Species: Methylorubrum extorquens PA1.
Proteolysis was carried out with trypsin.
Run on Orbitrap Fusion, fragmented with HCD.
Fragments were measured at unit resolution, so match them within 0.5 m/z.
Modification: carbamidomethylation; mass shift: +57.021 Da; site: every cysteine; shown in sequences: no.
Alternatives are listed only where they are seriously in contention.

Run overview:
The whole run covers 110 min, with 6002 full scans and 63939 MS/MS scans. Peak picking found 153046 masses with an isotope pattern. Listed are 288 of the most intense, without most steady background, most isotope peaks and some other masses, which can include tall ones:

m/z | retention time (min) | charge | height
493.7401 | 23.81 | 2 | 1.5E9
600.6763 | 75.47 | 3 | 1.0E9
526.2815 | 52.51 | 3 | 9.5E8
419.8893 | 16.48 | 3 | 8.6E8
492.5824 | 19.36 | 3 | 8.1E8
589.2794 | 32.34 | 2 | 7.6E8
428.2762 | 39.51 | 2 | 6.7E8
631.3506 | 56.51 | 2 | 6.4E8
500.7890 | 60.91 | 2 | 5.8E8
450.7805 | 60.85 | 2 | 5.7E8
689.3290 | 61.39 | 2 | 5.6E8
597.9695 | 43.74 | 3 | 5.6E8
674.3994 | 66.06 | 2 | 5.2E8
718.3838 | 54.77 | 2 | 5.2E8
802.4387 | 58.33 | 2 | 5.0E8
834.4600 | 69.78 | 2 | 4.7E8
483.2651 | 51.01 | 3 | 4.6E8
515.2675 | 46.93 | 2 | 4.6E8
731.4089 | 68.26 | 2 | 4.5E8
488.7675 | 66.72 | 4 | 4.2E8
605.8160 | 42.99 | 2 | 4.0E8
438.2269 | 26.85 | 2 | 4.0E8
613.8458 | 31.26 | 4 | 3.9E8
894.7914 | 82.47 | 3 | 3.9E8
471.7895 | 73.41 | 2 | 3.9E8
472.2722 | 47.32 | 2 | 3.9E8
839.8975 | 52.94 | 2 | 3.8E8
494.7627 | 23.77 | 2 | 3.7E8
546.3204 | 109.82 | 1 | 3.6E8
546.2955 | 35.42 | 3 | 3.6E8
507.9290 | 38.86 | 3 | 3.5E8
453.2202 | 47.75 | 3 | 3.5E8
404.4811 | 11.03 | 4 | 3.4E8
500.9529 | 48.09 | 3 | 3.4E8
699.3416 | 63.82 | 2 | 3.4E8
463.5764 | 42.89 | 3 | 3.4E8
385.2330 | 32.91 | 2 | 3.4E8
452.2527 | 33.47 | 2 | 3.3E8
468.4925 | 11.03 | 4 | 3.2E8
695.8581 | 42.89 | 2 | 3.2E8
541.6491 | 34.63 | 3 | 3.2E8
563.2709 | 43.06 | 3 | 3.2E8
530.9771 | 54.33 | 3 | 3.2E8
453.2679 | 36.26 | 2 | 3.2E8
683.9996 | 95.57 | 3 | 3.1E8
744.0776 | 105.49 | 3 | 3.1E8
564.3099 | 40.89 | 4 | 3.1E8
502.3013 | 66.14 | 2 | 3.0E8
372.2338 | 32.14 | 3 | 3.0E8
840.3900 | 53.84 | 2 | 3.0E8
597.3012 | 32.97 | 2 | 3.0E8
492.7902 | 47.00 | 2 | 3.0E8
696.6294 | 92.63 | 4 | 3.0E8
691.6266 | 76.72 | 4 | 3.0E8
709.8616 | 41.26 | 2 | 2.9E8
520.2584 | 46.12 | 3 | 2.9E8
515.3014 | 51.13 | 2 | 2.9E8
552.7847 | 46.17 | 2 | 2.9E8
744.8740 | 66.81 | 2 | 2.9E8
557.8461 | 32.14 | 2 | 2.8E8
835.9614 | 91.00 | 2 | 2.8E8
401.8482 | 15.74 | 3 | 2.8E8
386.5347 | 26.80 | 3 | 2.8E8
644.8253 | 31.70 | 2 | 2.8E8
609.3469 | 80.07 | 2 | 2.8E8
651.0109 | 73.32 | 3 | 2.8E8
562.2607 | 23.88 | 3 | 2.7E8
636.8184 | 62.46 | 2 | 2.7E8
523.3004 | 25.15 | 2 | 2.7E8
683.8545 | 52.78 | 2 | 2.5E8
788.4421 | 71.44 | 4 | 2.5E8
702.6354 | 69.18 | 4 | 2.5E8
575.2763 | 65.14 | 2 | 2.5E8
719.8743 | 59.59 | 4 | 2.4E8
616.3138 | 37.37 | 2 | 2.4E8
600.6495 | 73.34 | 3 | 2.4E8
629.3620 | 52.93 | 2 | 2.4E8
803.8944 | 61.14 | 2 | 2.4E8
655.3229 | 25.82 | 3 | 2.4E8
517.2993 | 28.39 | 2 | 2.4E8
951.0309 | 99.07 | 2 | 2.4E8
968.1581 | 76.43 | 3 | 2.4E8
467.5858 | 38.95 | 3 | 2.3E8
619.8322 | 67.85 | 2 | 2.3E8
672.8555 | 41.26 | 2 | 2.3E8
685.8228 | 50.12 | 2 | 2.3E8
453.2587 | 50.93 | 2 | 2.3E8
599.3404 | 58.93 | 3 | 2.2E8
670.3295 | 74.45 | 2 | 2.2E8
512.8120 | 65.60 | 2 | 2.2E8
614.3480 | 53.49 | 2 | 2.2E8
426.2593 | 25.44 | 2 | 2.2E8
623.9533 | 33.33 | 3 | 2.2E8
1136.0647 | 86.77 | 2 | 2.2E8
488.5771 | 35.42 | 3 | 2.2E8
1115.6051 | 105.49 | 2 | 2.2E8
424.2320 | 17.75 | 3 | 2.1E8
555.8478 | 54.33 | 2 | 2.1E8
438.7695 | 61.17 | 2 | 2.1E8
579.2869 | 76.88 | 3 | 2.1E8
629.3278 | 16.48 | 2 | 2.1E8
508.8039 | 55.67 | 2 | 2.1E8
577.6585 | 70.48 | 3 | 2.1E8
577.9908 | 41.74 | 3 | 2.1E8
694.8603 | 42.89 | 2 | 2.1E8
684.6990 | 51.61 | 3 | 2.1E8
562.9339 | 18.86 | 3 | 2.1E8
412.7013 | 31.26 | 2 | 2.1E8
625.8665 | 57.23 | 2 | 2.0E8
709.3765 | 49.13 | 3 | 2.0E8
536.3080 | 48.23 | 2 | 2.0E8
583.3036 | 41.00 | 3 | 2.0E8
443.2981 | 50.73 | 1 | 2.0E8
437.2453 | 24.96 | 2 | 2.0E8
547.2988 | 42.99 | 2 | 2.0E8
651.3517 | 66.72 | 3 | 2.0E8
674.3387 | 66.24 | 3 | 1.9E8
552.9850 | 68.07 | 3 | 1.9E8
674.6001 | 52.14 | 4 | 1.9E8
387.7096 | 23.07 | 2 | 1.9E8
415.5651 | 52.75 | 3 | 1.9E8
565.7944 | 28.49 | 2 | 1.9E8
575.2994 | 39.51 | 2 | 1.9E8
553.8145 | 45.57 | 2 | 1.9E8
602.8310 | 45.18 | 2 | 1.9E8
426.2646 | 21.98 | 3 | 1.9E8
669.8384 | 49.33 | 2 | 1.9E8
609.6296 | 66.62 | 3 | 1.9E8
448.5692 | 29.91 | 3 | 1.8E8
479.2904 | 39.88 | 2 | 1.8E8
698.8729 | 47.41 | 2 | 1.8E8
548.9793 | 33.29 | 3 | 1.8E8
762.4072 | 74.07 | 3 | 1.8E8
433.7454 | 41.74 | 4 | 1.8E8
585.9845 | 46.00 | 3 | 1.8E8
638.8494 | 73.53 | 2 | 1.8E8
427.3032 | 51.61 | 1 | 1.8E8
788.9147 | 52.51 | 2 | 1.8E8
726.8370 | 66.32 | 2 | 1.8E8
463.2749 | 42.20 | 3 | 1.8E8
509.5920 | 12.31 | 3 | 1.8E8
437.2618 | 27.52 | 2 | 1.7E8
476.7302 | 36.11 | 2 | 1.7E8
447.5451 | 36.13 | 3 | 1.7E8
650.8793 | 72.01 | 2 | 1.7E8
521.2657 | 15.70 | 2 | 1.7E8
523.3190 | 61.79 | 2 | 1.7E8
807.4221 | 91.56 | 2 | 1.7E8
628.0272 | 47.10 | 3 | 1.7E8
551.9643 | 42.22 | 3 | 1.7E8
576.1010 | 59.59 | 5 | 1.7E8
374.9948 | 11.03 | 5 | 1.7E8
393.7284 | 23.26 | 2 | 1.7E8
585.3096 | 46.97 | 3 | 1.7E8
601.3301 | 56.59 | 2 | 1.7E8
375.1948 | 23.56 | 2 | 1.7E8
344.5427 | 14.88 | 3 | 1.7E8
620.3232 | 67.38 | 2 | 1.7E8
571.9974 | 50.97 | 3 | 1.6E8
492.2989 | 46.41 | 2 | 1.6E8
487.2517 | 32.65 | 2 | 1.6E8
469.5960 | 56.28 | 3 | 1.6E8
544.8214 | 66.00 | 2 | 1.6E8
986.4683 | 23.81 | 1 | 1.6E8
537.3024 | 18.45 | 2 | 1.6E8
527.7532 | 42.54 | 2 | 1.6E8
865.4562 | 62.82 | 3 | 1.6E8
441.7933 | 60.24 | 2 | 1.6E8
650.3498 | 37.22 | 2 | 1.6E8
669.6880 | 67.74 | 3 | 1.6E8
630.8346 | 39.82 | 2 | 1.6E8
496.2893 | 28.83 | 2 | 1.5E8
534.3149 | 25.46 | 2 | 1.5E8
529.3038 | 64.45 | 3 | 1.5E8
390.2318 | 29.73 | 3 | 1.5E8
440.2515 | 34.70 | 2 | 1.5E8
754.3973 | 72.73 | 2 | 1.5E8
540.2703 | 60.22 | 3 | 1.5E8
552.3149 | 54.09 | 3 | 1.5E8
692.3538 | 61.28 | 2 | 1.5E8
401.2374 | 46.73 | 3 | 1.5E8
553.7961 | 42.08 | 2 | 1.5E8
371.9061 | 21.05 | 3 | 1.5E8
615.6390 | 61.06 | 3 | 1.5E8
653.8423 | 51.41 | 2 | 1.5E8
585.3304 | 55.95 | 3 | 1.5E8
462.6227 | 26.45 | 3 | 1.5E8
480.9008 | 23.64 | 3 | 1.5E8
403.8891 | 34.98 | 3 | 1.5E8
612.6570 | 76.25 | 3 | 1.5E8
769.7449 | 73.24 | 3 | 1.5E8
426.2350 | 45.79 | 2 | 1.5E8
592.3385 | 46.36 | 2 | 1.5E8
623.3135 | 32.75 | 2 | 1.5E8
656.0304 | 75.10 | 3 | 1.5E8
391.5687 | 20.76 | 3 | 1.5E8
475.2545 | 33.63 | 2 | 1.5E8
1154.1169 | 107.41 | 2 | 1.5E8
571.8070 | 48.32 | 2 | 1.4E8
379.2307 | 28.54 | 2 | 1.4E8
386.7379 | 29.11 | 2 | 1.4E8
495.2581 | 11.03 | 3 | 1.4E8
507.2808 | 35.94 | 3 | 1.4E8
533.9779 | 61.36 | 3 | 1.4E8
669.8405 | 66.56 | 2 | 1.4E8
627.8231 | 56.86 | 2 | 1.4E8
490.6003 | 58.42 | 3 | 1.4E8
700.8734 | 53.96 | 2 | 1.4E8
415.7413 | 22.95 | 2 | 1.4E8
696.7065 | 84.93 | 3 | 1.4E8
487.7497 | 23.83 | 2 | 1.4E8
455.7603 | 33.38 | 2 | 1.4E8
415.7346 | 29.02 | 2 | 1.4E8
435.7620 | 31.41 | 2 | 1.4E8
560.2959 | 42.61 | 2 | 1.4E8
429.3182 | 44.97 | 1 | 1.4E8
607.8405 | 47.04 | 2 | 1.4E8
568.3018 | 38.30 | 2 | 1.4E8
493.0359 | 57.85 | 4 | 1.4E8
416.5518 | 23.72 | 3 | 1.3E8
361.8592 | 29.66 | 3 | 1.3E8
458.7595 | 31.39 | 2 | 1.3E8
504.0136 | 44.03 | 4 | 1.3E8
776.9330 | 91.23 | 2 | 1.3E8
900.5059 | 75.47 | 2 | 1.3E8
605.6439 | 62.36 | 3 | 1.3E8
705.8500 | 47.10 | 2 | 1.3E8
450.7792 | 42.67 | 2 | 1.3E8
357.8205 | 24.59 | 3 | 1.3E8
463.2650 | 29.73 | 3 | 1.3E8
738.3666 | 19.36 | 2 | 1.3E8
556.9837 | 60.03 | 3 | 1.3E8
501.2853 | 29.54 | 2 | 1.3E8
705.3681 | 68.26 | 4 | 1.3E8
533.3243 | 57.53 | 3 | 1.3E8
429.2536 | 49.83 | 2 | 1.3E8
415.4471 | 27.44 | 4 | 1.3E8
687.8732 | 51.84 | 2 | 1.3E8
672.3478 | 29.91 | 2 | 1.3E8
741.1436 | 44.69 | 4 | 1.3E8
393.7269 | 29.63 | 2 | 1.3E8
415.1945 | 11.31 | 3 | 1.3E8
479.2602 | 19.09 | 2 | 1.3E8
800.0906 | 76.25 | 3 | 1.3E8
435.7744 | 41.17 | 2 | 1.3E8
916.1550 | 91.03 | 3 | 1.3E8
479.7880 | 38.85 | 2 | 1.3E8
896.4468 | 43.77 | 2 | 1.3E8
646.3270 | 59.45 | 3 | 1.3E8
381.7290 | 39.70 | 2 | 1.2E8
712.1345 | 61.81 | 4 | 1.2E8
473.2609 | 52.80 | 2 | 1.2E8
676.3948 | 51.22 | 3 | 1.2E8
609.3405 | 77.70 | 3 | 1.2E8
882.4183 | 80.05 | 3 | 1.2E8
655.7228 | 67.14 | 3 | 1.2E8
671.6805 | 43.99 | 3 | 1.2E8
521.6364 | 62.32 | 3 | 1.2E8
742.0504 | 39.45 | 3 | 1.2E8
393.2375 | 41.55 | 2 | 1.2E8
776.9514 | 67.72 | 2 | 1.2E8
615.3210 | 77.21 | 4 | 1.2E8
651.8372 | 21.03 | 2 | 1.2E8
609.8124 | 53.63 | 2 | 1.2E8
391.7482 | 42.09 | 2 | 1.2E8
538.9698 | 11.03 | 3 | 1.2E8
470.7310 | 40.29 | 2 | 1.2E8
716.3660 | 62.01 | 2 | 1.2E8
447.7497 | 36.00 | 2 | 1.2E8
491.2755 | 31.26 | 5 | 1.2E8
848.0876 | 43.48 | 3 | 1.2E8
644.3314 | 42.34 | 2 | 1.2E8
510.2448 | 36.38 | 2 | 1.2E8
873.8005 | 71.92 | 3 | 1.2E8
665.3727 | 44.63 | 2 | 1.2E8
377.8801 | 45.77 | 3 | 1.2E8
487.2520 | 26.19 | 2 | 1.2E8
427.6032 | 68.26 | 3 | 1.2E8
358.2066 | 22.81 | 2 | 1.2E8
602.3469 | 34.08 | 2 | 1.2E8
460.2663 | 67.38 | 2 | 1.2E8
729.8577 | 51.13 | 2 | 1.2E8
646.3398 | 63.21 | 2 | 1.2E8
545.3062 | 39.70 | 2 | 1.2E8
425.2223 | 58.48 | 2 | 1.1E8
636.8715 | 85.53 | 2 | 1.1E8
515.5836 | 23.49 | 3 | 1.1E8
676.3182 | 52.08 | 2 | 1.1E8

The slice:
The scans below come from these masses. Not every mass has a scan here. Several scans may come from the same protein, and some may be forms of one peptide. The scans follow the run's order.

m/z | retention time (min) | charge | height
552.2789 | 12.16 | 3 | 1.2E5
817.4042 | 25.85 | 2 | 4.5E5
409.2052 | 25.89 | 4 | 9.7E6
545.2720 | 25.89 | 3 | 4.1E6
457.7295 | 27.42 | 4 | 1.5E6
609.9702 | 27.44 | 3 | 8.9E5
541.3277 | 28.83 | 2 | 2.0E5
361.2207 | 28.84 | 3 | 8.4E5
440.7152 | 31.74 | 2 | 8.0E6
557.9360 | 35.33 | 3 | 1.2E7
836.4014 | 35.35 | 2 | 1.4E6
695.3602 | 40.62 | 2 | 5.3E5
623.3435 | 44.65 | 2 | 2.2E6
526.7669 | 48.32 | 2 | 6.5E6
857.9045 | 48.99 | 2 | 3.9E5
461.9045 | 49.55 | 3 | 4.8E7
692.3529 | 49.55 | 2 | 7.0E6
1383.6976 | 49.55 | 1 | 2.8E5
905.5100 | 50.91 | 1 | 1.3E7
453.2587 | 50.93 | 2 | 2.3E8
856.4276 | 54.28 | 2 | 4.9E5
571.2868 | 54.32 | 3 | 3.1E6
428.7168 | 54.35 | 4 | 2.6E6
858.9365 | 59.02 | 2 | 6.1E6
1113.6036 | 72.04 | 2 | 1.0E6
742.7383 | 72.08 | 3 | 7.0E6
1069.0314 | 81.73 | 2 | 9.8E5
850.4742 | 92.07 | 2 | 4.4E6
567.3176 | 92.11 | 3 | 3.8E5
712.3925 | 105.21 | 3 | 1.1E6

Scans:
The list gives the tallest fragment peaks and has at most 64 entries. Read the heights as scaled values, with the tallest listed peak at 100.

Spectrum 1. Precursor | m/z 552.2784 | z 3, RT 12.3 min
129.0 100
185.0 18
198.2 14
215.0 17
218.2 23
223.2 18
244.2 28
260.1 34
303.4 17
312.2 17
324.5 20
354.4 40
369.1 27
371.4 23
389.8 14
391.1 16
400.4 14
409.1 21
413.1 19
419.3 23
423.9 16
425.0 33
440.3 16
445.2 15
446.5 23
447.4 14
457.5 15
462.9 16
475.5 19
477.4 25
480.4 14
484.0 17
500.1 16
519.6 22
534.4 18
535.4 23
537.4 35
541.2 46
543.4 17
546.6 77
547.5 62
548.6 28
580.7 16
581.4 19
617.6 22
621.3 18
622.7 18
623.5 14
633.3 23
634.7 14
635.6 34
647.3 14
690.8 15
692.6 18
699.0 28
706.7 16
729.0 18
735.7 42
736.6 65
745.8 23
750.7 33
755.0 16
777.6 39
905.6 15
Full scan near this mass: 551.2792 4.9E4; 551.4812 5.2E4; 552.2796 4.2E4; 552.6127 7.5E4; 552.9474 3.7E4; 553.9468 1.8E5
Peak identities:
mz,ion
129.0,y1-H2O
546.6,precursor-H2O^3
777.6,y8
260.1,b2
750.7,b6
419.3,y4
633.3,y6
534.4,y5
755.0,b14^2 or y14-H2O^2
905.6,y9
647.3,b12^2
634.7,y12^2
Possible peptides:
1. KMQSFKQSGVDGNTK [secure, 99%]
From: Dihydrolipoyl dehydrogenase (lpd, A0A2N9AUD6, Methylorubrum extorquens)

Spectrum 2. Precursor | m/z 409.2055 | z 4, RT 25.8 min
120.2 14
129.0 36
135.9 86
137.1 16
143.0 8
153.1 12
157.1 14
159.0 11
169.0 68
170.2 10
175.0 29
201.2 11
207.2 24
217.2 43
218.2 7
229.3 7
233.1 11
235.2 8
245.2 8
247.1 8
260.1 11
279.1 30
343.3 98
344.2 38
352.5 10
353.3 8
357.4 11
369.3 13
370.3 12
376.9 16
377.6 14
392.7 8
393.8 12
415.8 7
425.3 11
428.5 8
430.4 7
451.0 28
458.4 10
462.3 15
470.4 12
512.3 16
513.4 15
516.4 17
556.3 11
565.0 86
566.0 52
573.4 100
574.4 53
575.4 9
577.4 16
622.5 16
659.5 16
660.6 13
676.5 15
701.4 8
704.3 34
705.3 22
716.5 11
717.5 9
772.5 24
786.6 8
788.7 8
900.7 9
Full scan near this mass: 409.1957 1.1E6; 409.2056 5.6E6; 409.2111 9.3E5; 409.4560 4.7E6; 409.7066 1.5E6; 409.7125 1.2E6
Peak identities:
mz,ion
573.4,y5
343.3,y3
565.0,y10^2
135.9,immonium Y
129.0,a2
704.3,y12^2
175.0,y1
451.0,y8^2
772.5,y7
516.4,y9^2
622.5,y11^2
157.1,b2 or y1-H2O
458.4,y4
900.7,y8
701.4,y6
229.3,y2-NH3
Possible peptides:
1. VGAYDPMKAKDDPAR [secure, 99%]
From: Small ribosomal subunit protein bS16 (rpsP, A9W0G1, Methylorubrum extorquens)

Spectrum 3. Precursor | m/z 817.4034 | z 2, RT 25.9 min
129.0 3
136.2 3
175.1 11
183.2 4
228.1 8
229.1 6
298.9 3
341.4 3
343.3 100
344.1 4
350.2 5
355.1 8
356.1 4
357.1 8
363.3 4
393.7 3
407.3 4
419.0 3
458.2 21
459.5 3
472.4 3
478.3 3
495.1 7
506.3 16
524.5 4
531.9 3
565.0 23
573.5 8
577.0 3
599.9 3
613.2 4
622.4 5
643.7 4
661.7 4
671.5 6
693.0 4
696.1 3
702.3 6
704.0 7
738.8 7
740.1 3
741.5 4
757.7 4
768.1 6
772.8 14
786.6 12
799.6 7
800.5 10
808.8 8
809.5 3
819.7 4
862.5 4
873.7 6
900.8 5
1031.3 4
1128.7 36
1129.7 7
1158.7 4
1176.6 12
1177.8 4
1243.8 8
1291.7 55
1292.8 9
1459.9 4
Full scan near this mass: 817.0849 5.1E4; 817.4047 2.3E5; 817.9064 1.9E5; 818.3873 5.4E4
The same neutral mass as scan 2, at another charge and at about the same time. Shared peaks include scan 2's y3, y4, y5, y7, y8, y10^2, y11^2 and y12^2.
Peak identities:
mz,ion
343.3,y3
1291.7,b12
1128.7,y10
565.0,y10^2
458.2,y4
506.3,b5
772.8,y7
1176.6,b11
175.1,y1
1292.8,b12 M+1
573.5,y5
1243.8,y11
1129.7,y10 M+1
704.0,y12^2
768.1,y14^2
622.4,y11^2
900.8,y8
363.3,a4
1158.7,b11-H2O
1177.8,b11 M+1
862.5,b8
136.2,immonium Y
478.3,a5
Possible peptides:
1. VGAYDPMKAKDDPAR [secure, 99%]
From: Small ribosomal subunit protein bS16 (rpsP, A9W0G1, Methylorubrum extorquens)

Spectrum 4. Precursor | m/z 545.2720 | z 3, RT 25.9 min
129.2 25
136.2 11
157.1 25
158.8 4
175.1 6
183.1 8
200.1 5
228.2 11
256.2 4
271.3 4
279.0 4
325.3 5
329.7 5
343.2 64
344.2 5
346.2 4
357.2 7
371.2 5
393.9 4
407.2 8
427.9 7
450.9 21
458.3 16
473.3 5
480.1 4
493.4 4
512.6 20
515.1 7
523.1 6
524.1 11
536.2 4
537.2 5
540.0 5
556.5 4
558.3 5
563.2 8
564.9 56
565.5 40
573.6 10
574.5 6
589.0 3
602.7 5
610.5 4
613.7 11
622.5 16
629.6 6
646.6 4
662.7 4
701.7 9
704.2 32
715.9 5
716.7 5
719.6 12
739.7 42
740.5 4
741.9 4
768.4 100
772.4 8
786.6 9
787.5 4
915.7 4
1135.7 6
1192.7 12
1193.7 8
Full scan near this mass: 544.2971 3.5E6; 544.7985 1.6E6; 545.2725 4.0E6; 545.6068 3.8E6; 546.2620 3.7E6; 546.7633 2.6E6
The same neutral mass as scan 2, at another charge and at about the same time. The peaks in common include that scan's y1, y3, y4, y7, y8^2, y10^2, y11^2 and y12^2.
Peak identities:
mz,ion
768.4,y14^2
343.2,y3
564.9,y10^2
739.7,y13^2
704.2,y12^2
157.1,b2 or y1-H2O
129.2,a2
450.9,y8^2
512.6,y14^3
458.3,y4
622.5,y11^2
136.2,immonium Y
228.2,b3
772.4,y7
175.1,y1
200.1,a3
325.3,y3-H2O
646.6,b12^2
589.0,b11^2
Possible peptides:
1. VGAYDPMKAKDDPAR [secure, 99%]
From: Small ribosomal subunit protein bS16 (rpsP, A9W0G1, Methylorubrum extorquens)

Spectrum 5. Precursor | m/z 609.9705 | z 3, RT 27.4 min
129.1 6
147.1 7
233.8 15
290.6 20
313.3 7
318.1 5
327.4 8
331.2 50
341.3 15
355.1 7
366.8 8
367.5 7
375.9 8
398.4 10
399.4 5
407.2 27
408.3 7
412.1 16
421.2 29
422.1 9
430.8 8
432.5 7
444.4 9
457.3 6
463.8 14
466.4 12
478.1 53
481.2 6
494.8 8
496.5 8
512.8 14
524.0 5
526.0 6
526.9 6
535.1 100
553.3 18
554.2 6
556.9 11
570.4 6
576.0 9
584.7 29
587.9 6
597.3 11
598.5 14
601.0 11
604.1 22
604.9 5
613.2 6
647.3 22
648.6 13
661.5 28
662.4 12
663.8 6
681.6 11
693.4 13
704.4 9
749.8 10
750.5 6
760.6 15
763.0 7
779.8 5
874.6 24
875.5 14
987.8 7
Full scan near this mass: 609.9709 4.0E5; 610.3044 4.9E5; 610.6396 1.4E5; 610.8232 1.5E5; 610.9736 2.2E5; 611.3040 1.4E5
Peak identities:
mz,ion
535.1,b10^2
478.1,b9^2
331.2,y3
584.7,b11^2
421.2,b8^2
661.5,y6
874.6,y8
760.6,y7
233.8,b4^2
341.3,b7^2
875.5,y8 M+1
662.4,y6 M+1
466.4,b4
681.6,b7 or y13^2
749.8,b14^2
444.4,y4
147.1,y1
526.0,b10-H2O^2
613.2,b12^2
750.5,y14^2
Possible peptides:
1. RATHGGTCLNVGCIPSK [secure, 99%]
From: Dihydrolipoyl dehydrogenase (lpd, A0A2N9AUD6, Methylorubrum extorquens)

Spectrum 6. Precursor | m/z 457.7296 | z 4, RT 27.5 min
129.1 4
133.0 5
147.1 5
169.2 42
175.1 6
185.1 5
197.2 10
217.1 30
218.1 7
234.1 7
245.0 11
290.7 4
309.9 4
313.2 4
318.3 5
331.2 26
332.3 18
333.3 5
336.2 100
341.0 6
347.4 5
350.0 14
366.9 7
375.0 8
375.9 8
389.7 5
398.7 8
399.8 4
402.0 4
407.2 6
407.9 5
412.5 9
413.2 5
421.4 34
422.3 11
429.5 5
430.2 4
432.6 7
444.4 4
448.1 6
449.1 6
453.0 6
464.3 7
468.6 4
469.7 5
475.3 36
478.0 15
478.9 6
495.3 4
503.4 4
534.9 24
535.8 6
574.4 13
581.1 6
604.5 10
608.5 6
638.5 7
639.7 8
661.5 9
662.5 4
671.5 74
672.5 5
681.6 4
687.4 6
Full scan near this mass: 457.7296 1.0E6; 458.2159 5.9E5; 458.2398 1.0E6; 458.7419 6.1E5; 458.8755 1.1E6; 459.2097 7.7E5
Same neutral mass as scan 5, in a different charge state and at about the same time. Shared peaks include scan 5's b8^2, b9^2, b10^2, y3, y4 and y6.
Peak identities:
mz,ion
421.4,b8^2
331.2,y3
534.9,b10^2
478.0,b9^2
574.4,y10^2
604.5,y5
661.5,y6
412.5,b8-H2O^2
662.5,y6 M+1
681.6,b7
444.4,y4
Possible peptides:
1. RATHGGTCLNVGCIPSK [secure, 99%]
From: Dihydrolipoyl dehydrogenase (lpd, A0A2N9AUD6, Methylorubrum extorquens)

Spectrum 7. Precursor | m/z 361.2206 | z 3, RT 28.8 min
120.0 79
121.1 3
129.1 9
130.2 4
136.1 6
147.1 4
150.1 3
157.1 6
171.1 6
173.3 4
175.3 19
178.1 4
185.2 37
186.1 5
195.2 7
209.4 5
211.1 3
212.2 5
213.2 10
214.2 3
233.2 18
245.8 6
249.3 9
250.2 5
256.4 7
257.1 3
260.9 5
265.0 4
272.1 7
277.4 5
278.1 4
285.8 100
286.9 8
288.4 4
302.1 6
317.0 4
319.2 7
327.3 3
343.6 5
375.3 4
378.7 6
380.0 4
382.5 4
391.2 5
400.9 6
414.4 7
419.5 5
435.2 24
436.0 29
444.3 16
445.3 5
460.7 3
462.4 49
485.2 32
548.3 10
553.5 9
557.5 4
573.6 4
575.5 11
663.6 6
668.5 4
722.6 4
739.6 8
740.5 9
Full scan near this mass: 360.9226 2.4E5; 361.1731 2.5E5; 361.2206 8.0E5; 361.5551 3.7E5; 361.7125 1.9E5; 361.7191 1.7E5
Peak identities:
mz,ion
285.8,y5^2
185.2,a2
485.2,y9^2
435.2,y8^2
175.3,y1
213.2,b2
553.5,y5-NH3
Possible peptides:
1. IVIADARAPR [secure, 99%]
From: Small ribosomal subunit protein bS16 (rpsP, A9W0G1, Methylorubrum extorquens)

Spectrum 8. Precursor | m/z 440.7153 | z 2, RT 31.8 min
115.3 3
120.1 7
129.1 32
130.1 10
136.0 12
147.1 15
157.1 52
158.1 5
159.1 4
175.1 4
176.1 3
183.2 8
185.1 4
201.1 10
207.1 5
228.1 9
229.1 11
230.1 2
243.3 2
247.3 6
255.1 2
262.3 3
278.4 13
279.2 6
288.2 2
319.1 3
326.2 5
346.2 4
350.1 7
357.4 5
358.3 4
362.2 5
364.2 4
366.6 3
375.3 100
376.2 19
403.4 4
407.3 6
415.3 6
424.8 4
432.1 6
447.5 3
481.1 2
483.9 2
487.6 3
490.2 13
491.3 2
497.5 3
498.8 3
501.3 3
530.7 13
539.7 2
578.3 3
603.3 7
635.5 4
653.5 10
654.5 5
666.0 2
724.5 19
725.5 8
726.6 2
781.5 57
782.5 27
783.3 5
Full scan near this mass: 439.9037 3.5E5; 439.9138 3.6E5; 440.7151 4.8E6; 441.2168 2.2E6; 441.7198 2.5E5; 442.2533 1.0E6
Relative to scan 3, this peptide measures about 753.38 Da lighter. Shifted by that mass: that scan's y8 to 147.1 (y1 here), y10 to 375.3 (y3 here), y11 to 490.2 (y4 here).
Peak identities:
mz,ion
375.3,y3
781.5,y7
157.1,b2
129.1,a2
782.5,y7 M+1
724.5,y6
376.2,y3 M+1
147.1,y1
490.2,y4
278.4,y2
136.0,immonium Y
653.5,y5
228.1,b3
725.5,y6 M+1
603.3,b6
654.5,y5 M+1
491.3,y4 M+1
Possible peptides:
1. VGAYDPMK [secure, 99%]
From: Small ribosomal subunit protein bS16 (rpsP, A9W0G1, Methylorubrum extorquens)

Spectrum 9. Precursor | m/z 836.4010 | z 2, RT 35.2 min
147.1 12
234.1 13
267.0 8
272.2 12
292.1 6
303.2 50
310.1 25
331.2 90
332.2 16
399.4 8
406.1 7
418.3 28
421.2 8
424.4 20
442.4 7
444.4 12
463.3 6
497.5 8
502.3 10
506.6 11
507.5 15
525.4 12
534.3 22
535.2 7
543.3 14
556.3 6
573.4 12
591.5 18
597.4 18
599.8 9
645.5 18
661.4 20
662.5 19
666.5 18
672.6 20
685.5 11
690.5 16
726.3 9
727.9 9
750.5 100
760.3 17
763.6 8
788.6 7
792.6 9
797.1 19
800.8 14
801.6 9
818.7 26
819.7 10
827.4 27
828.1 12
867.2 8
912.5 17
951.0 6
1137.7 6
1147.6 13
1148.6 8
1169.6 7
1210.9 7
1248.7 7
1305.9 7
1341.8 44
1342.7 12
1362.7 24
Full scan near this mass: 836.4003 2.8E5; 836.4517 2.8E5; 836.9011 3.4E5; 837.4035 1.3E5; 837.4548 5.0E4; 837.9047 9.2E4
Relative to scan 6, the neutral mass is about 156.10 Da lighter. Shared peaks include scan 6's y3, y4 and y6. Shifted by that mass: scan 6's b7 to 525.4 (b6 here).
Peak identities:
mz,ion
750.5,y14^2
331.2,y3
1341.8,b13
827.4,precursor-H2O^2
310.1,b3
1362.7,y13
661.4,y6
424.4,b5
760.3,y7
912.5,b9
507.5,b6-H2O
234.1,y2
1147.6,y10
525.4,b6
147.1,y1
1342.7,b13 M+1
444.4,y4
685.5,b7
763.6,b15^2
497.5,a6 or b10-H2O^2
1148.6,y10 M+1
1248.7,y11
1305.9,y12
406.1,b5-H2O
292.1,b3-H2O
Possible peptides:
1. ATHGGTCLNVGCIPSK [secure, 99%]
From: Dihydrolipoyl dehydrogenase (lpd, A0A2N9AUD6, Methylorubrum extorquens)

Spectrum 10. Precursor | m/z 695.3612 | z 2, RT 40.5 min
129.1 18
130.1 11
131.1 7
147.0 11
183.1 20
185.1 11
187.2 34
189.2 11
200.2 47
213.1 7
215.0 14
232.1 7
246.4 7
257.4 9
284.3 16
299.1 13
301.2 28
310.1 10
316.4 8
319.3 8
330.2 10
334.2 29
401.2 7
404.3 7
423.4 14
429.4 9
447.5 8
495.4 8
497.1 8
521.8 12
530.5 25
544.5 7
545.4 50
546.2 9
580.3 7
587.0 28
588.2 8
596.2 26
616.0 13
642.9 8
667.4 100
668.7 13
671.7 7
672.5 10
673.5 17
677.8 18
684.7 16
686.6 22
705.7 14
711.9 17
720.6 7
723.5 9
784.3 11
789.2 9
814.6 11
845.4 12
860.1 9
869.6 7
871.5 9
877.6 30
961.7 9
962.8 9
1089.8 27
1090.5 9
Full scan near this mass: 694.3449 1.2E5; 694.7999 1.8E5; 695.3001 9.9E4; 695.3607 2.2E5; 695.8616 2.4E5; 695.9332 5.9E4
Peak identities:
mz,ion
667.4,y7
545.4,y11^2
200.2,b2
877.6,y9
334.2,y7^2
301.2,b3
1089.8,y11
686.6,precursor-H2O^2
183.1,b2-NH3
284.3,b3-NH3
723.5,b7
497.1,y10^2
Possible peptides:
1. AQTPDPIPGGSPPR [probable, 90%]
From: DUF2125 domain-containing protein (BK022_08110, A0A1S1P8T8, Methylorubrum extorquens)

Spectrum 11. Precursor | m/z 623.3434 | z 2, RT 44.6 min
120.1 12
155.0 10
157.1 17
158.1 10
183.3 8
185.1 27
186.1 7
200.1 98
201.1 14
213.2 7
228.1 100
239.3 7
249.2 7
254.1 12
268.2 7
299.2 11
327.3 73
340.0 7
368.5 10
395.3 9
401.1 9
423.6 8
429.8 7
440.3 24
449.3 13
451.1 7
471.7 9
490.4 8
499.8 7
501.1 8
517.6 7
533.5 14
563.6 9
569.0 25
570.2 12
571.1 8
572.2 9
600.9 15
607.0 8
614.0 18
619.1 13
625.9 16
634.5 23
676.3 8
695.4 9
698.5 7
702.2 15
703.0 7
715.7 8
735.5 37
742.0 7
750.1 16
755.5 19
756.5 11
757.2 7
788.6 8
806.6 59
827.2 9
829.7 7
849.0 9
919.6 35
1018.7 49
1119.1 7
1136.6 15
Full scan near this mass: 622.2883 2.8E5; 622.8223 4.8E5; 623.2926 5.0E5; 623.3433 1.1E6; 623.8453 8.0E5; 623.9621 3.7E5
Peak identities:
mz,ion
228.1,b2
200.1,a2
327.3,b3
806.6,y8
1018.7,y10
735.5,y7
919.6,y9
440.3,b4
634.5,y6
299.2,a3
368.5,y7^2
490.4,y4
501.1,y10-H2O^2
788.6,y8-H2O
Possible peptides:
1. NIVIATGSDVTR [secure, 99%]
From: Dihydrolipoyl dehydrogenase (lpd, A0A2N9AUD6, Methylorubrum extorquens)

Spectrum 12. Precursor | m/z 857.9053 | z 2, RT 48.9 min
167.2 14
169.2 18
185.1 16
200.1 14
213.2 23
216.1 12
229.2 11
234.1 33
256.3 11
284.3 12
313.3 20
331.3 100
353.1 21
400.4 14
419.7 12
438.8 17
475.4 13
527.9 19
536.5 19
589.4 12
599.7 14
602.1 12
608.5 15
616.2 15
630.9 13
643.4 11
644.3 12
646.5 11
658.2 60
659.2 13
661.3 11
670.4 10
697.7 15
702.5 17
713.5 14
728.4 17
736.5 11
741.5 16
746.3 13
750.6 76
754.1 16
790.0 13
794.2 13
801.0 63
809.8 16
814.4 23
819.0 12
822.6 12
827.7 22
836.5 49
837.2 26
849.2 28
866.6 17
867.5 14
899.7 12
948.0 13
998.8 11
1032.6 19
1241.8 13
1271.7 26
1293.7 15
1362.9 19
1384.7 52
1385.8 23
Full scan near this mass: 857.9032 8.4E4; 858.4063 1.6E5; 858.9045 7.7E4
Compared with scan 9, the neutral mass is about 43.01 Da heavier. Recurring here: scan 9's y2, y3, y6, y13 and y14^2. Moved by the same mass: that scan's b3 to 353.1, b7 to 728.4, b13 to 1384.7.
Peak identities:
mz,ion
331.3,y3
750.6,y14^2
801.0,y15^2
1384.7,b13
234.1,y2
849.2,precursor-H2O^2
1271.7,b12
1385.8,b13 M+1
353.1,b3
313.3,y3-H2O
1362.9,y13
728.4,b7
741.5,b14^2 or y14-H2O^2
216.1,b2
661.3,y6
643.4,y6-H2O
Possible peptides:
1. [Carbamyl]-ATHGGTCLNVGCIPSK [favoured, 75%]
From: Dihydrolipoyl dehydrogenase (lpd, A0A2N9AUD6, Methylorubrum extorquens), if the peptide is right

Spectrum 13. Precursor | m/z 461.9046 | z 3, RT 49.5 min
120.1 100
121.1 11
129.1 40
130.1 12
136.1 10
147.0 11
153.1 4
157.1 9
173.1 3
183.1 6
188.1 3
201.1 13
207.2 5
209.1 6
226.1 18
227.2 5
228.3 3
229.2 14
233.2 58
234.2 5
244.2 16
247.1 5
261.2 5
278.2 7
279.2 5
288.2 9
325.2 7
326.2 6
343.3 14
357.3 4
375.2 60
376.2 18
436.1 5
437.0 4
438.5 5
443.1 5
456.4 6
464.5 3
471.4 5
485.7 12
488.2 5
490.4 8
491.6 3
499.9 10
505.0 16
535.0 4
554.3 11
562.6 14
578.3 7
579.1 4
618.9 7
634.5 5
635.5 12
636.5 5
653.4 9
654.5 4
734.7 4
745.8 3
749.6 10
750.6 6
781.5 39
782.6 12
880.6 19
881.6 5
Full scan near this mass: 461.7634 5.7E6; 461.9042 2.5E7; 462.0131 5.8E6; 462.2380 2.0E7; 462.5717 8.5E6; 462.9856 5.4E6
Relative to scan 8, the neutral mass is about 503.28 Da heavier. The peaks in common include that scan's y1, y2, y3, y4, y5 and y7.
Peak identities:
mz,ion
120.1,immonium F
375.2,y3
233.2,a2
129.1,y1-H2O
781.5,y7
880.6,y8
505.0,y9^2
562.6,y10^2
782.6,y7 M+1
635.5,y5-H2O
147.0,y1
136.1,immonium Y
653.4,y5
490.4,y4
618.9,y11^2
278.2,y2
881.6,y8 M+1
636.5,y5-H2O M+1
654.5,y5 M+1
491.6,y4 M+1
Possible peptides:
1. FIDKVGAYDPMK [secure, 99%]
From: Small ribosomal subunit protein bS16 (rpsP, A9W0G1, Methylorubrum extorquens)

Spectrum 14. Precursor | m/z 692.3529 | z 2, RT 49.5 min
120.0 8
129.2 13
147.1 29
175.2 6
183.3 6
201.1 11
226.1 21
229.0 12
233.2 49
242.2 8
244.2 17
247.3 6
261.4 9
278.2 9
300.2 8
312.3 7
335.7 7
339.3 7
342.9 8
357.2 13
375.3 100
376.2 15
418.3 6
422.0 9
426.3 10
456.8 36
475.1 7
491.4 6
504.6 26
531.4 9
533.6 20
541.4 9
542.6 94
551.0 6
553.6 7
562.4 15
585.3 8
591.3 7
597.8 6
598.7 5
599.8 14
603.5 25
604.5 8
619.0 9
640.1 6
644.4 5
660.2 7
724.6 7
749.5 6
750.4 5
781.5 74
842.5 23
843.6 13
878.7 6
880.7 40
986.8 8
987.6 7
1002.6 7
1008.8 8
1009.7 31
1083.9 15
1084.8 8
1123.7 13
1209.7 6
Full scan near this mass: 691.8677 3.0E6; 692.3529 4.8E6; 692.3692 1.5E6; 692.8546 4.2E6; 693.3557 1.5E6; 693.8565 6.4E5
The same neutral mass as scan 13, in a different charge state and at about the same time. Shared peaks include scan 13's y1, y2, y3, y7, y8, y10^2 and y11^2.
Peak identities:
mz,ion
375.3,y3
781.5,y7
233.2,a2
880.7,y8
1009.7,b9
147.1,y1
504.6,b4
603.5,b5
562.4,y10^2
357.2,y3-H2O
129.2,y1-H2O
1123.7,y10
619.0,y11^2
261.4,b2
278.2,y2
1008.8,y9
585.3,b5-H2O
604.5,b5 M+1
724.6,y6
1209.7,a11
Possible peptides:
1. FIDKVGAYDPMK [secure, 99%]
From: Small ribosomal subunit protein bS16 (rpsP, A9W0G1, Methylorubrum extorquens)

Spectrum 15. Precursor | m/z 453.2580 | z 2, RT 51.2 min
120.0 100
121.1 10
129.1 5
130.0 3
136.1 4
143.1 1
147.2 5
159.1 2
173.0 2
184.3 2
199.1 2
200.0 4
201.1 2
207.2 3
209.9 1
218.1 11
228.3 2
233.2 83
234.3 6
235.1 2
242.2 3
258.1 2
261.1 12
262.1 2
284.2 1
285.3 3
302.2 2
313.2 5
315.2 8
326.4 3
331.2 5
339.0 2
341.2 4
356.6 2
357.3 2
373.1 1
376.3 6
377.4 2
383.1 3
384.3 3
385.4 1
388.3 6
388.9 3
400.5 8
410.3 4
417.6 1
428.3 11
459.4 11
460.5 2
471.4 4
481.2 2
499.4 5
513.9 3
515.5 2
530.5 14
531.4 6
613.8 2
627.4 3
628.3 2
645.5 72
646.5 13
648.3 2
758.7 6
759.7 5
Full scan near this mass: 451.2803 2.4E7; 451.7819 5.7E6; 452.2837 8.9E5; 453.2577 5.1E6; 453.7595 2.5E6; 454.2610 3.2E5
Peak identities:
mz,ion
233.2,a2
645.5,y7
530.5,y6
646.5,y7 M+1
261.1,b2
459.4,y5
218.1,y2
376.3,b3
388.3,y4
531.4,y6 M+1
147.2,y1
460.5,y5 M+1
377.4,b3 M+1
Possible peptides:
1. FLDAAGLAK [secure, 99%]
From: Small ribosomal subunit protein bS16 (rpsP, A9W0G1, Methylorubrum extorquens)

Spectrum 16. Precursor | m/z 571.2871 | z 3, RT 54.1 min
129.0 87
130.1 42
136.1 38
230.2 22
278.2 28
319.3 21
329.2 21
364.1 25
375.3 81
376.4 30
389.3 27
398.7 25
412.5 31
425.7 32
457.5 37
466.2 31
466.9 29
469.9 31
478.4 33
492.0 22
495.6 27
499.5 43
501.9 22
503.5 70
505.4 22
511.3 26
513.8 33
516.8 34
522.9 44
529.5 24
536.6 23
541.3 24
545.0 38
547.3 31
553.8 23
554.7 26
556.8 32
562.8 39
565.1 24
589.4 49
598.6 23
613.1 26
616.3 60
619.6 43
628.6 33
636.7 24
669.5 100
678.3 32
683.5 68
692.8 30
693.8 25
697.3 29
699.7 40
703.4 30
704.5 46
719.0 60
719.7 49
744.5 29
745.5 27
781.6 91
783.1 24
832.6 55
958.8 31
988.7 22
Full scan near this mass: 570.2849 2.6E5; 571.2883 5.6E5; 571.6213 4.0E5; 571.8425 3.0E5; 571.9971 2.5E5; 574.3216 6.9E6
Compared with scan 13, the neutral mass is about 328.15 Da heavier. Shared peaks include that scan's y2, y3 and y7.
Peak identities:
mz,ion
669.5,b12^2
781.6,y7
375.3,y3
832.6,b7
589.4,b5
704.5,b6
522.9,b14^3
136.1,immonium Y
692.8,y12^2
278.2,y2
988.7,b9
329.2,b3
Possible peptides:
1. DGRFIDKVGAYDPMK [secure, 99%]
From: Small ribosomal subunit protein bS16 (rpsP, A9W0G1, Methylorubrum extorquens)

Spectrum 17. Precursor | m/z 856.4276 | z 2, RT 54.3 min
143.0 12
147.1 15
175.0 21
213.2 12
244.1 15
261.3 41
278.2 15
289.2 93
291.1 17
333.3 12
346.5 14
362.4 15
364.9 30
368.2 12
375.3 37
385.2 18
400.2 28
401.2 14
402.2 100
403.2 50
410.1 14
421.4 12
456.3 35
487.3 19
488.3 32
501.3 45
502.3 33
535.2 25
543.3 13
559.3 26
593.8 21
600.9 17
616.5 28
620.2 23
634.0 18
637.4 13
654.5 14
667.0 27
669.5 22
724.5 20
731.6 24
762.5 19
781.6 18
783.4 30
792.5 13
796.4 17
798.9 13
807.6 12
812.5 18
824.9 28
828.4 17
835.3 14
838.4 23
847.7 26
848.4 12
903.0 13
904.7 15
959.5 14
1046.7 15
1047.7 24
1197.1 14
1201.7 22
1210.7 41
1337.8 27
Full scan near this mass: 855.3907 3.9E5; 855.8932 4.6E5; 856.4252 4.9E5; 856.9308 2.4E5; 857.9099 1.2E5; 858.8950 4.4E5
The same neutral mass as scan 16, in a different charge state and at about the same time. The peaks in common include that scan's b12^2, y2 and y3.
Peak identities:
mz,ion
375.3,y3
1337.8,b12
847.7,precursor-H2O^2
669.5,b12^2
724.5,y6
278.2,y2
147.1,y1
798.9,y14^2
Possible peptides:
1. DGRFIDKVGAYDPMK [probable, 90%]
From: Small ribosomal subunit protein bS16 (rpsP, A9W0G1, Methylorubrum extorquens)

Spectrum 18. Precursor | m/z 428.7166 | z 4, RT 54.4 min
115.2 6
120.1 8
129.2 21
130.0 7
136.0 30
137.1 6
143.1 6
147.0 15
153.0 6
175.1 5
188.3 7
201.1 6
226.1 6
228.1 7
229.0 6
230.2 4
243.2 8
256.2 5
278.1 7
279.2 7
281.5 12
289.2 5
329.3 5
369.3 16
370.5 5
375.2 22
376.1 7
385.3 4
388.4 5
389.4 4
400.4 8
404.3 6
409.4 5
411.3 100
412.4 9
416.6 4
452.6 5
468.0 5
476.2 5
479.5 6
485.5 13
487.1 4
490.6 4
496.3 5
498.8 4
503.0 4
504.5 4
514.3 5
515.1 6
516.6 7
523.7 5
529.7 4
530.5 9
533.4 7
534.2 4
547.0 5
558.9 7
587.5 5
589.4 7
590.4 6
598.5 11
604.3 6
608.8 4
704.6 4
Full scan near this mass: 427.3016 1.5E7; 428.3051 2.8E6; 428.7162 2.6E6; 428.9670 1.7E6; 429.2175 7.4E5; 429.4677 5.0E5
The same neutral mass as scan 16, at another charge and at about the same time. Shared peaks include that scan's b5, y2 and y3.
Peak identities:
mz,ion
136.0,immonium Y
375.2,y3
129.2,y1-H2O
147.0,y1
530.5,b10^2
120.1,immonium F
589.4,b5
278.1,y2
376.1,y3 M+1
476.2,b4
Possible peptides:
1. DGRFIDKVGAYDPMK [secure, 99%]
From: Small ribosomal subunit protein bS16 (rpsP, A9W0G1, Methylorubrum extorquens)

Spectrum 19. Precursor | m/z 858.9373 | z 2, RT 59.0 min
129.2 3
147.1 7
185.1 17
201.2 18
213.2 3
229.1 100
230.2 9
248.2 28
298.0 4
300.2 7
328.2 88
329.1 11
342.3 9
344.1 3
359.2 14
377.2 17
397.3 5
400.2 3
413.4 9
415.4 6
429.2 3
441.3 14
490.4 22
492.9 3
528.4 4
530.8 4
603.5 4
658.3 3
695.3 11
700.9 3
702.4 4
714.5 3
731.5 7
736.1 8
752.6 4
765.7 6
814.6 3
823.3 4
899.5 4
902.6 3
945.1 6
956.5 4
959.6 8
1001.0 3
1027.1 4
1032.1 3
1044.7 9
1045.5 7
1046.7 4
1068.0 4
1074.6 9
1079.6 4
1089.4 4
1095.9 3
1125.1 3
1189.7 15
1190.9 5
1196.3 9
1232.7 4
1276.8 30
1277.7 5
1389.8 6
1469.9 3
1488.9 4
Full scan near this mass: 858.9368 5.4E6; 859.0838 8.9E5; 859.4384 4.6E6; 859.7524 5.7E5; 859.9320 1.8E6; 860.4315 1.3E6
Peak identities:
mz,ion
229.1,b2
328.2,b3
1276.8,y12
248.2,y2
490.4,y4
201.2,a2
377.2,y3
1189.7,y11
359.2,y3-H2O
441.3,b4
695.3,y13^2
1074.6,y10
413.4,a4
959.6,y9
736.1,y14-H2O^2
300.2,a3
731.5,y6
147.1,y1
1389.8,y13
1277.7,y12 M+1
1488.9,y14
528.4,b5
603.5,y5
714.5,y6-NH3
902.6,y8
129.2,y1-H2O
Possible peptides:
1. VEVISDDGGNQLLETK [secure, 99%]
From: Dihydrolipoyl dehydrogenase (lpd, A0A2N9AUD6, Methylorubrum extorquens)

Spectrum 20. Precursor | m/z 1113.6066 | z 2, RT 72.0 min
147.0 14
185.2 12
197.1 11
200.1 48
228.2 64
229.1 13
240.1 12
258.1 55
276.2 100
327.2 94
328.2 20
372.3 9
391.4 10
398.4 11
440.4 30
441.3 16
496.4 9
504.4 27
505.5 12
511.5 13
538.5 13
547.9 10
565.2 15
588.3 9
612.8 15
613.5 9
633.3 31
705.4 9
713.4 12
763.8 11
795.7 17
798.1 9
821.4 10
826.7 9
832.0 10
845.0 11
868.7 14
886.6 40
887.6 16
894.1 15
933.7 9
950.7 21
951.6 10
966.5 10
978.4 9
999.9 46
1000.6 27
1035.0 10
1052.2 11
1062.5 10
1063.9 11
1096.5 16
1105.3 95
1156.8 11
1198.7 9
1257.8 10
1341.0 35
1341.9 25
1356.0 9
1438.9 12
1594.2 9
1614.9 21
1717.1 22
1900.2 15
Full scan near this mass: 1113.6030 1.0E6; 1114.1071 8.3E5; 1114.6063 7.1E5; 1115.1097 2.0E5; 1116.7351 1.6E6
Against scan 11, the neutral mass is about 980.53 Da heavier. Shared peaks include scan 11's b2, b3 and b4. Moved by the same mass: scan 11's y6 to 1614.9 (y15 here), y9 to 1900.2 (y18 here).
Peak identities:
mz,ion
276.2,y2
327.2,b3
228.2,b2
200.1,a2
999.9,y9 or y19^2
886.6,y8
1341.0,b13
633.3,y5
440.4,b4
504.4,y4
1341.9,b13 M+1
950.7,y18^2
1614.9,y15
887.6,y8 M+1
1900.2,y18
894.1,y17^2
147.0,y1
511.5,b5
505.5,y4 M+1
391.4,y3
1594.2,b16
1356.0,y12
Possible peptides:
1. NIVIATGSDVTRLPGVEIDEK [secure, 99%]
From: Dihydrolipoyl dehydrogenase (lpd, A0A2N9AUD6, Methylorubrum extorquens)

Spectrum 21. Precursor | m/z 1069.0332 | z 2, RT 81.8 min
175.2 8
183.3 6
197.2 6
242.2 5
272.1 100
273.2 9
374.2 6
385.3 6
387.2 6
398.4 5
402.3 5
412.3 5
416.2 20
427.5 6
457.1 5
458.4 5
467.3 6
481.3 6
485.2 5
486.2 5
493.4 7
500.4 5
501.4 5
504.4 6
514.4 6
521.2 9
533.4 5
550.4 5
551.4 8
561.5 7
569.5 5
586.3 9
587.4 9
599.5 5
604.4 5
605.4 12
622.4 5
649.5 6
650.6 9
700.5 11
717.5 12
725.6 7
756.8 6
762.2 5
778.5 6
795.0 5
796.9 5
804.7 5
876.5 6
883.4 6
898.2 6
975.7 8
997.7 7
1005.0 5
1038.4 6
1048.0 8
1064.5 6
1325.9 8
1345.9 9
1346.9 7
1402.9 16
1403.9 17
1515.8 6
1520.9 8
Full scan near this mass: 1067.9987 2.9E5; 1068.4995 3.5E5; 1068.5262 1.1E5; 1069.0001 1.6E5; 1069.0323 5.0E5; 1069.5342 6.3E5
Peak identities:
mz,ion
272.1,y2
1403.9,y13 M+1
1402.9,y13
717.5,b7-H2O
605.4,b6-NH3
1345.9,y12
521.2,b5
975.7,y8
1346.9,y12 M+1
493.4,a5
876.5,y7
504.4,b5-NH3
387.2,y3
1515.8,y14
649.5,y5
374.2,b4
533.4,y4-NH3
550.4,y4
622.4,b6
242.2,b3-H2O
604.4,b6-H2O
Possible peptides:
1. SDGNFTLGPTTAVVQVYDPR [secure, 99%]
From: DUF2125 domain-containing protein (BK022_08110, A0A1S1P8T8, Methylorubrum extorquens)

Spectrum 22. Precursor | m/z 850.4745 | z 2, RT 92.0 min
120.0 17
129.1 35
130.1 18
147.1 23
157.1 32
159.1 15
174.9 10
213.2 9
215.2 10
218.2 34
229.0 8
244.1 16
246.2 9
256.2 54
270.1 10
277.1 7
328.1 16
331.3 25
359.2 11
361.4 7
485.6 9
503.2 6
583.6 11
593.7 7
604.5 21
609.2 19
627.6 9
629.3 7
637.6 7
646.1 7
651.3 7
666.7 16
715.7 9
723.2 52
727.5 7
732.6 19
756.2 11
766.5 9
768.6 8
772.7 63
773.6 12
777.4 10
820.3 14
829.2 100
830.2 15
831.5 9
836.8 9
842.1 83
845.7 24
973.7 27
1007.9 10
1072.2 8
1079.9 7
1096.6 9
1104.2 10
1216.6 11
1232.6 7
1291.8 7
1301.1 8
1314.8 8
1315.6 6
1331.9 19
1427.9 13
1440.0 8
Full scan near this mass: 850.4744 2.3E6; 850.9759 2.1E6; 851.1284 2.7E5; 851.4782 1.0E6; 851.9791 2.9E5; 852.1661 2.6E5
Peak identities:
mz,ion
772.7,y13^2
256.2,b2
723.2,y12^2
129.1,a1
218.2,y2
157.1,b1
973.7,y8
331.3,y3
845.7,y7
147.1,y1
604.5,y5
609.2,y10^2
1331.9,y11
732.6,y6
666.7,y11^2
159.1,immonium W
1427.9,y12-NH3
1216.6,y10
777.4,b13^2
1096.6,b9
1314.8,y11-NH3
1079.9,b9-NH3
727.5,b6
1315.6,y11-NH3 M+1
Possible peptides:
1. [Carbamyl]-IVLDNEKIQSWLAK [probable, 85%]
From: Small ribosomal subunit protein bS16 (rpsP, A9W0G1, Methylorubrum extorquens)

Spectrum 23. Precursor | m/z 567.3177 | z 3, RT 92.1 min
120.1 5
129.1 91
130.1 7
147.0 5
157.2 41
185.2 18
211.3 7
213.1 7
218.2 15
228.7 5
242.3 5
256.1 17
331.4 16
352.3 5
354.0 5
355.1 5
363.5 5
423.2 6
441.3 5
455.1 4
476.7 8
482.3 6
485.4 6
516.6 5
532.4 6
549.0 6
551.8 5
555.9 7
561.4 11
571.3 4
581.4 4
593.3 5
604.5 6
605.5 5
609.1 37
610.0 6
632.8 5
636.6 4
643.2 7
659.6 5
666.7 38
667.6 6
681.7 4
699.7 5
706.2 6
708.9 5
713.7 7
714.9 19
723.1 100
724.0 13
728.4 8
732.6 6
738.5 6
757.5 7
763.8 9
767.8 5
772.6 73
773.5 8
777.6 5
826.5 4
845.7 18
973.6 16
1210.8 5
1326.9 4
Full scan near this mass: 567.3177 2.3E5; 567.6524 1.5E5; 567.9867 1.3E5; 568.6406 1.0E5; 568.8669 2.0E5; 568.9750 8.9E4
Same neutral mass as scan 22, in a different charge state and at about the same time. Recurring here: scan 22's y5, y6, y7, y8, y10^2, y11^2, y12^2 and y13^2.
Peak identities:
mz,ion
723.1,y12^2
129.1,a1 or y1-H2O
772.6,y13^2
157.2,b1
666.7,y11^2
609.1,y10^2
185.2,b3^2
845.7,y7
256.1,b2
973.6,y8
331.4,y3
218.2,y2
561.4,precursor-H2O^3
763.8,y13-H2O^2 or y13-NH3^2
732.6,y6
604.5,y5
549.0,b9^2
551.8,y9^2
777.6,b13^2
147.0,y1
581.4,b5-NH3
Possible peptides:
1. [Carbamyl]-IVLDNEKIQSWLAK [probable, 85%]
From: Small ribosomal subunit protein bS16 (rpsP, A9W0G1, Methylorubrum extorquens)

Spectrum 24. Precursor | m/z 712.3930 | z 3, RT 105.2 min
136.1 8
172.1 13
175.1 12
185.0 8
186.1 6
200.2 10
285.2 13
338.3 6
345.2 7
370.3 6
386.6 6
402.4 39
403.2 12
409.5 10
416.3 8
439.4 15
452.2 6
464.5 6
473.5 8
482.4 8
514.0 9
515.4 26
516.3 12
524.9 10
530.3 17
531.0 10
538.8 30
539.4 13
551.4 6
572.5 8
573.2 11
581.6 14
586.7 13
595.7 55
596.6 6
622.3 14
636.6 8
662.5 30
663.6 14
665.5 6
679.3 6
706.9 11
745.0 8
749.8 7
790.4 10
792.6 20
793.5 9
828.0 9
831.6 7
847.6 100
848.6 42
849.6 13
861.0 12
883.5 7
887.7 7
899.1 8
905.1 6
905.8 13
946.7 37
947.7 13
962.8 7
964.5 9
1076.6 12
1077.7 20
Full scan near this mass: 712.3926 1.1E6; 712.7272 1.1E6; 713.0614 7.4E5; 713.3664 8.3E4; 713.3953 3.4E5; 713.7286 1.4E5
Peak identities:
mz,ion
847.6,y8
595.7,b12^2
848.6,y8 M+1
402.4,y4
946.7,y9
662.5,y6
538.8,b11^2
515.4,y5
792.6,b8
663.6,y6 M+1
947.7,y9 M+1
175.1,y1
1076.6,b11
403.2,y4 M+1
516.3,y5 M+1
706.9,precursor-H2O^3
790.4,y7
793.5,b8 M+1
679.3,b7
551.4,b5
Possible peptides:
1. YGSDKGALIGNLVGQFLGGLR [secure, 99%]
From: DUF2125 domain-containing protein (BK022_08110, A0A1S1P8T8, Methylorubrum extorquens)

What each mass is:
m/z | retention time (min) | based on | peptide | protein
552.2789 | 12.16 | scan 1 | KMQSFKQSGVDGNTK | lpd
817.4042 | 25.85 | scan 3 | VGAYDPMKAKDDPAR | rpsP
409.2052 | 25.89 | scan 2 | VGAYDPMKAKDDPAR | rpsP
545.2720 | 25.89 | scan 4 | VGAYDPMKAKDDPAR | rpsP
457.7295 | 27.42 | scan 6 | RATHGGTCLNVGCIPSK | lpd
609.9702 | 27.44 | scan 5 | RATHGGTCLNVGCIPSK | lpd
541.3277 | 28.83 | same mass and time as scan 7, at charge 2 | IVIADARAPR | rpsP
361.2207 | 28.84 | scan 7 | IVIADARAPR | rpsP
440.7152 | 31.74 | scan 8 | VGAYDPMK | rpsP
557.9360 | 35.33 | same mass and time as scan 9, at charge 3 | ATHGGTCLNVGCIPSK | lpd
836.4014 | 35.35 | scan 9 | ATHGGTCLNVGCIPSK | lpd
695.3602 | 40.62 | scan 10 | AQTPDPIPGGSPPR | DUF2125 domain-containing protein (A0A1S1P8T8)
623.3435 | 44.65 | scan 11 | NIVIATGSDVTR | lpd
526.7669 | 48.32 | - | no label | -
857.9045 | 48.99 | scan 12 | [Carbamyl]-ATHGGTCLNVGCIPSK (uncertain) | lpd, if the peptide is right
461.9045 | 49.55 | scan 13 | FIDKVGAYDPMK | rpsP
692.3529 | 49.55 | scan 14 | FIDKVGAYDPMK | rpsP
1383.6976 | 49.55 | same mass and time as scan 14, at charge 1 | FIDKVGAYDPMK | rpsP
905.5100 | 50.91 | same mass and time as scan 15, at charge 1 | FLDAAGLAK | rpsP
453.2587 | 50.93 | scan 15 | FLDAAGLAK | rpsP
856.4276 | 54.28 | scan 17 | DGRFIDKVGAYDPMK | rpsP
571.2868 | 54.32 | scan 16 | DGRFIDKVGAYDPMK | rpsP
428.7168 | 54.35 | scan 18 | DGRFIDKVGAYDPMK | rpsP
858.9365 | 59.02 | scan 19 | VEVISDDGGNQLLETK | lpd
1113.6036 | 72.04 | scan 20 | NIVIATGSDVTRLPGVEIDEK | lpd
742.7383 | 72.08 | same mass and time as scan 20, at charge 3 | NIVIATGSDVTRLPGVEIDEK | lpd
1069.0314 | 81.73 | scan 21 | SDGNFTLGPTTAVVQVYDPR | DUF2125 domain-containing protein (A0A1S1P8T8)
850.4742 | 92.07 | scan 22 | [Carbamyl]-IVLDNEKIQSWLAK | rpsP
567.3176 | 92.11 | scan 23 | [Carbamyl]-IVLDNEKIQSWLAK | rpsP
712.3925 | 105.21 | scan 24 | YGSDKGALIGNLVGQFLGGLR | DUF2125 domain-containing protein (A0A1S1P8T8)

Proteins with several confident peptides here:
- Scans 1, 5, 6, 9, 11, 19 and 20: 6 peptides of Dihydrolipoyl dehydrogenase (lpd, A0A2N9AUD6, Methylorubrum extorquens). These scans cover residues 34-50, 82-96 and 122-158 of its 467 residues. Scan 12 may belong here too.
- Scans 2, 3, 4, 7, 8, 13, 14, 15, 16, 17, 18, 22 and 23: 7 peptides of Small ribosomal subunit protein bS16 (rpsP, A9W0G1, Methylorubrum extorquens). These scans cover residues 20-65 and 76-84 of its 120 residues.
- Scans 10, 21 and 24: 3 peptides of DUF2125 domain-containing protein (BK022_08110, A0A1S1P8T8, Methylorubrum extorquens). These scans cover residues 2-15, 90-109 and 300-320 of its 367 residues.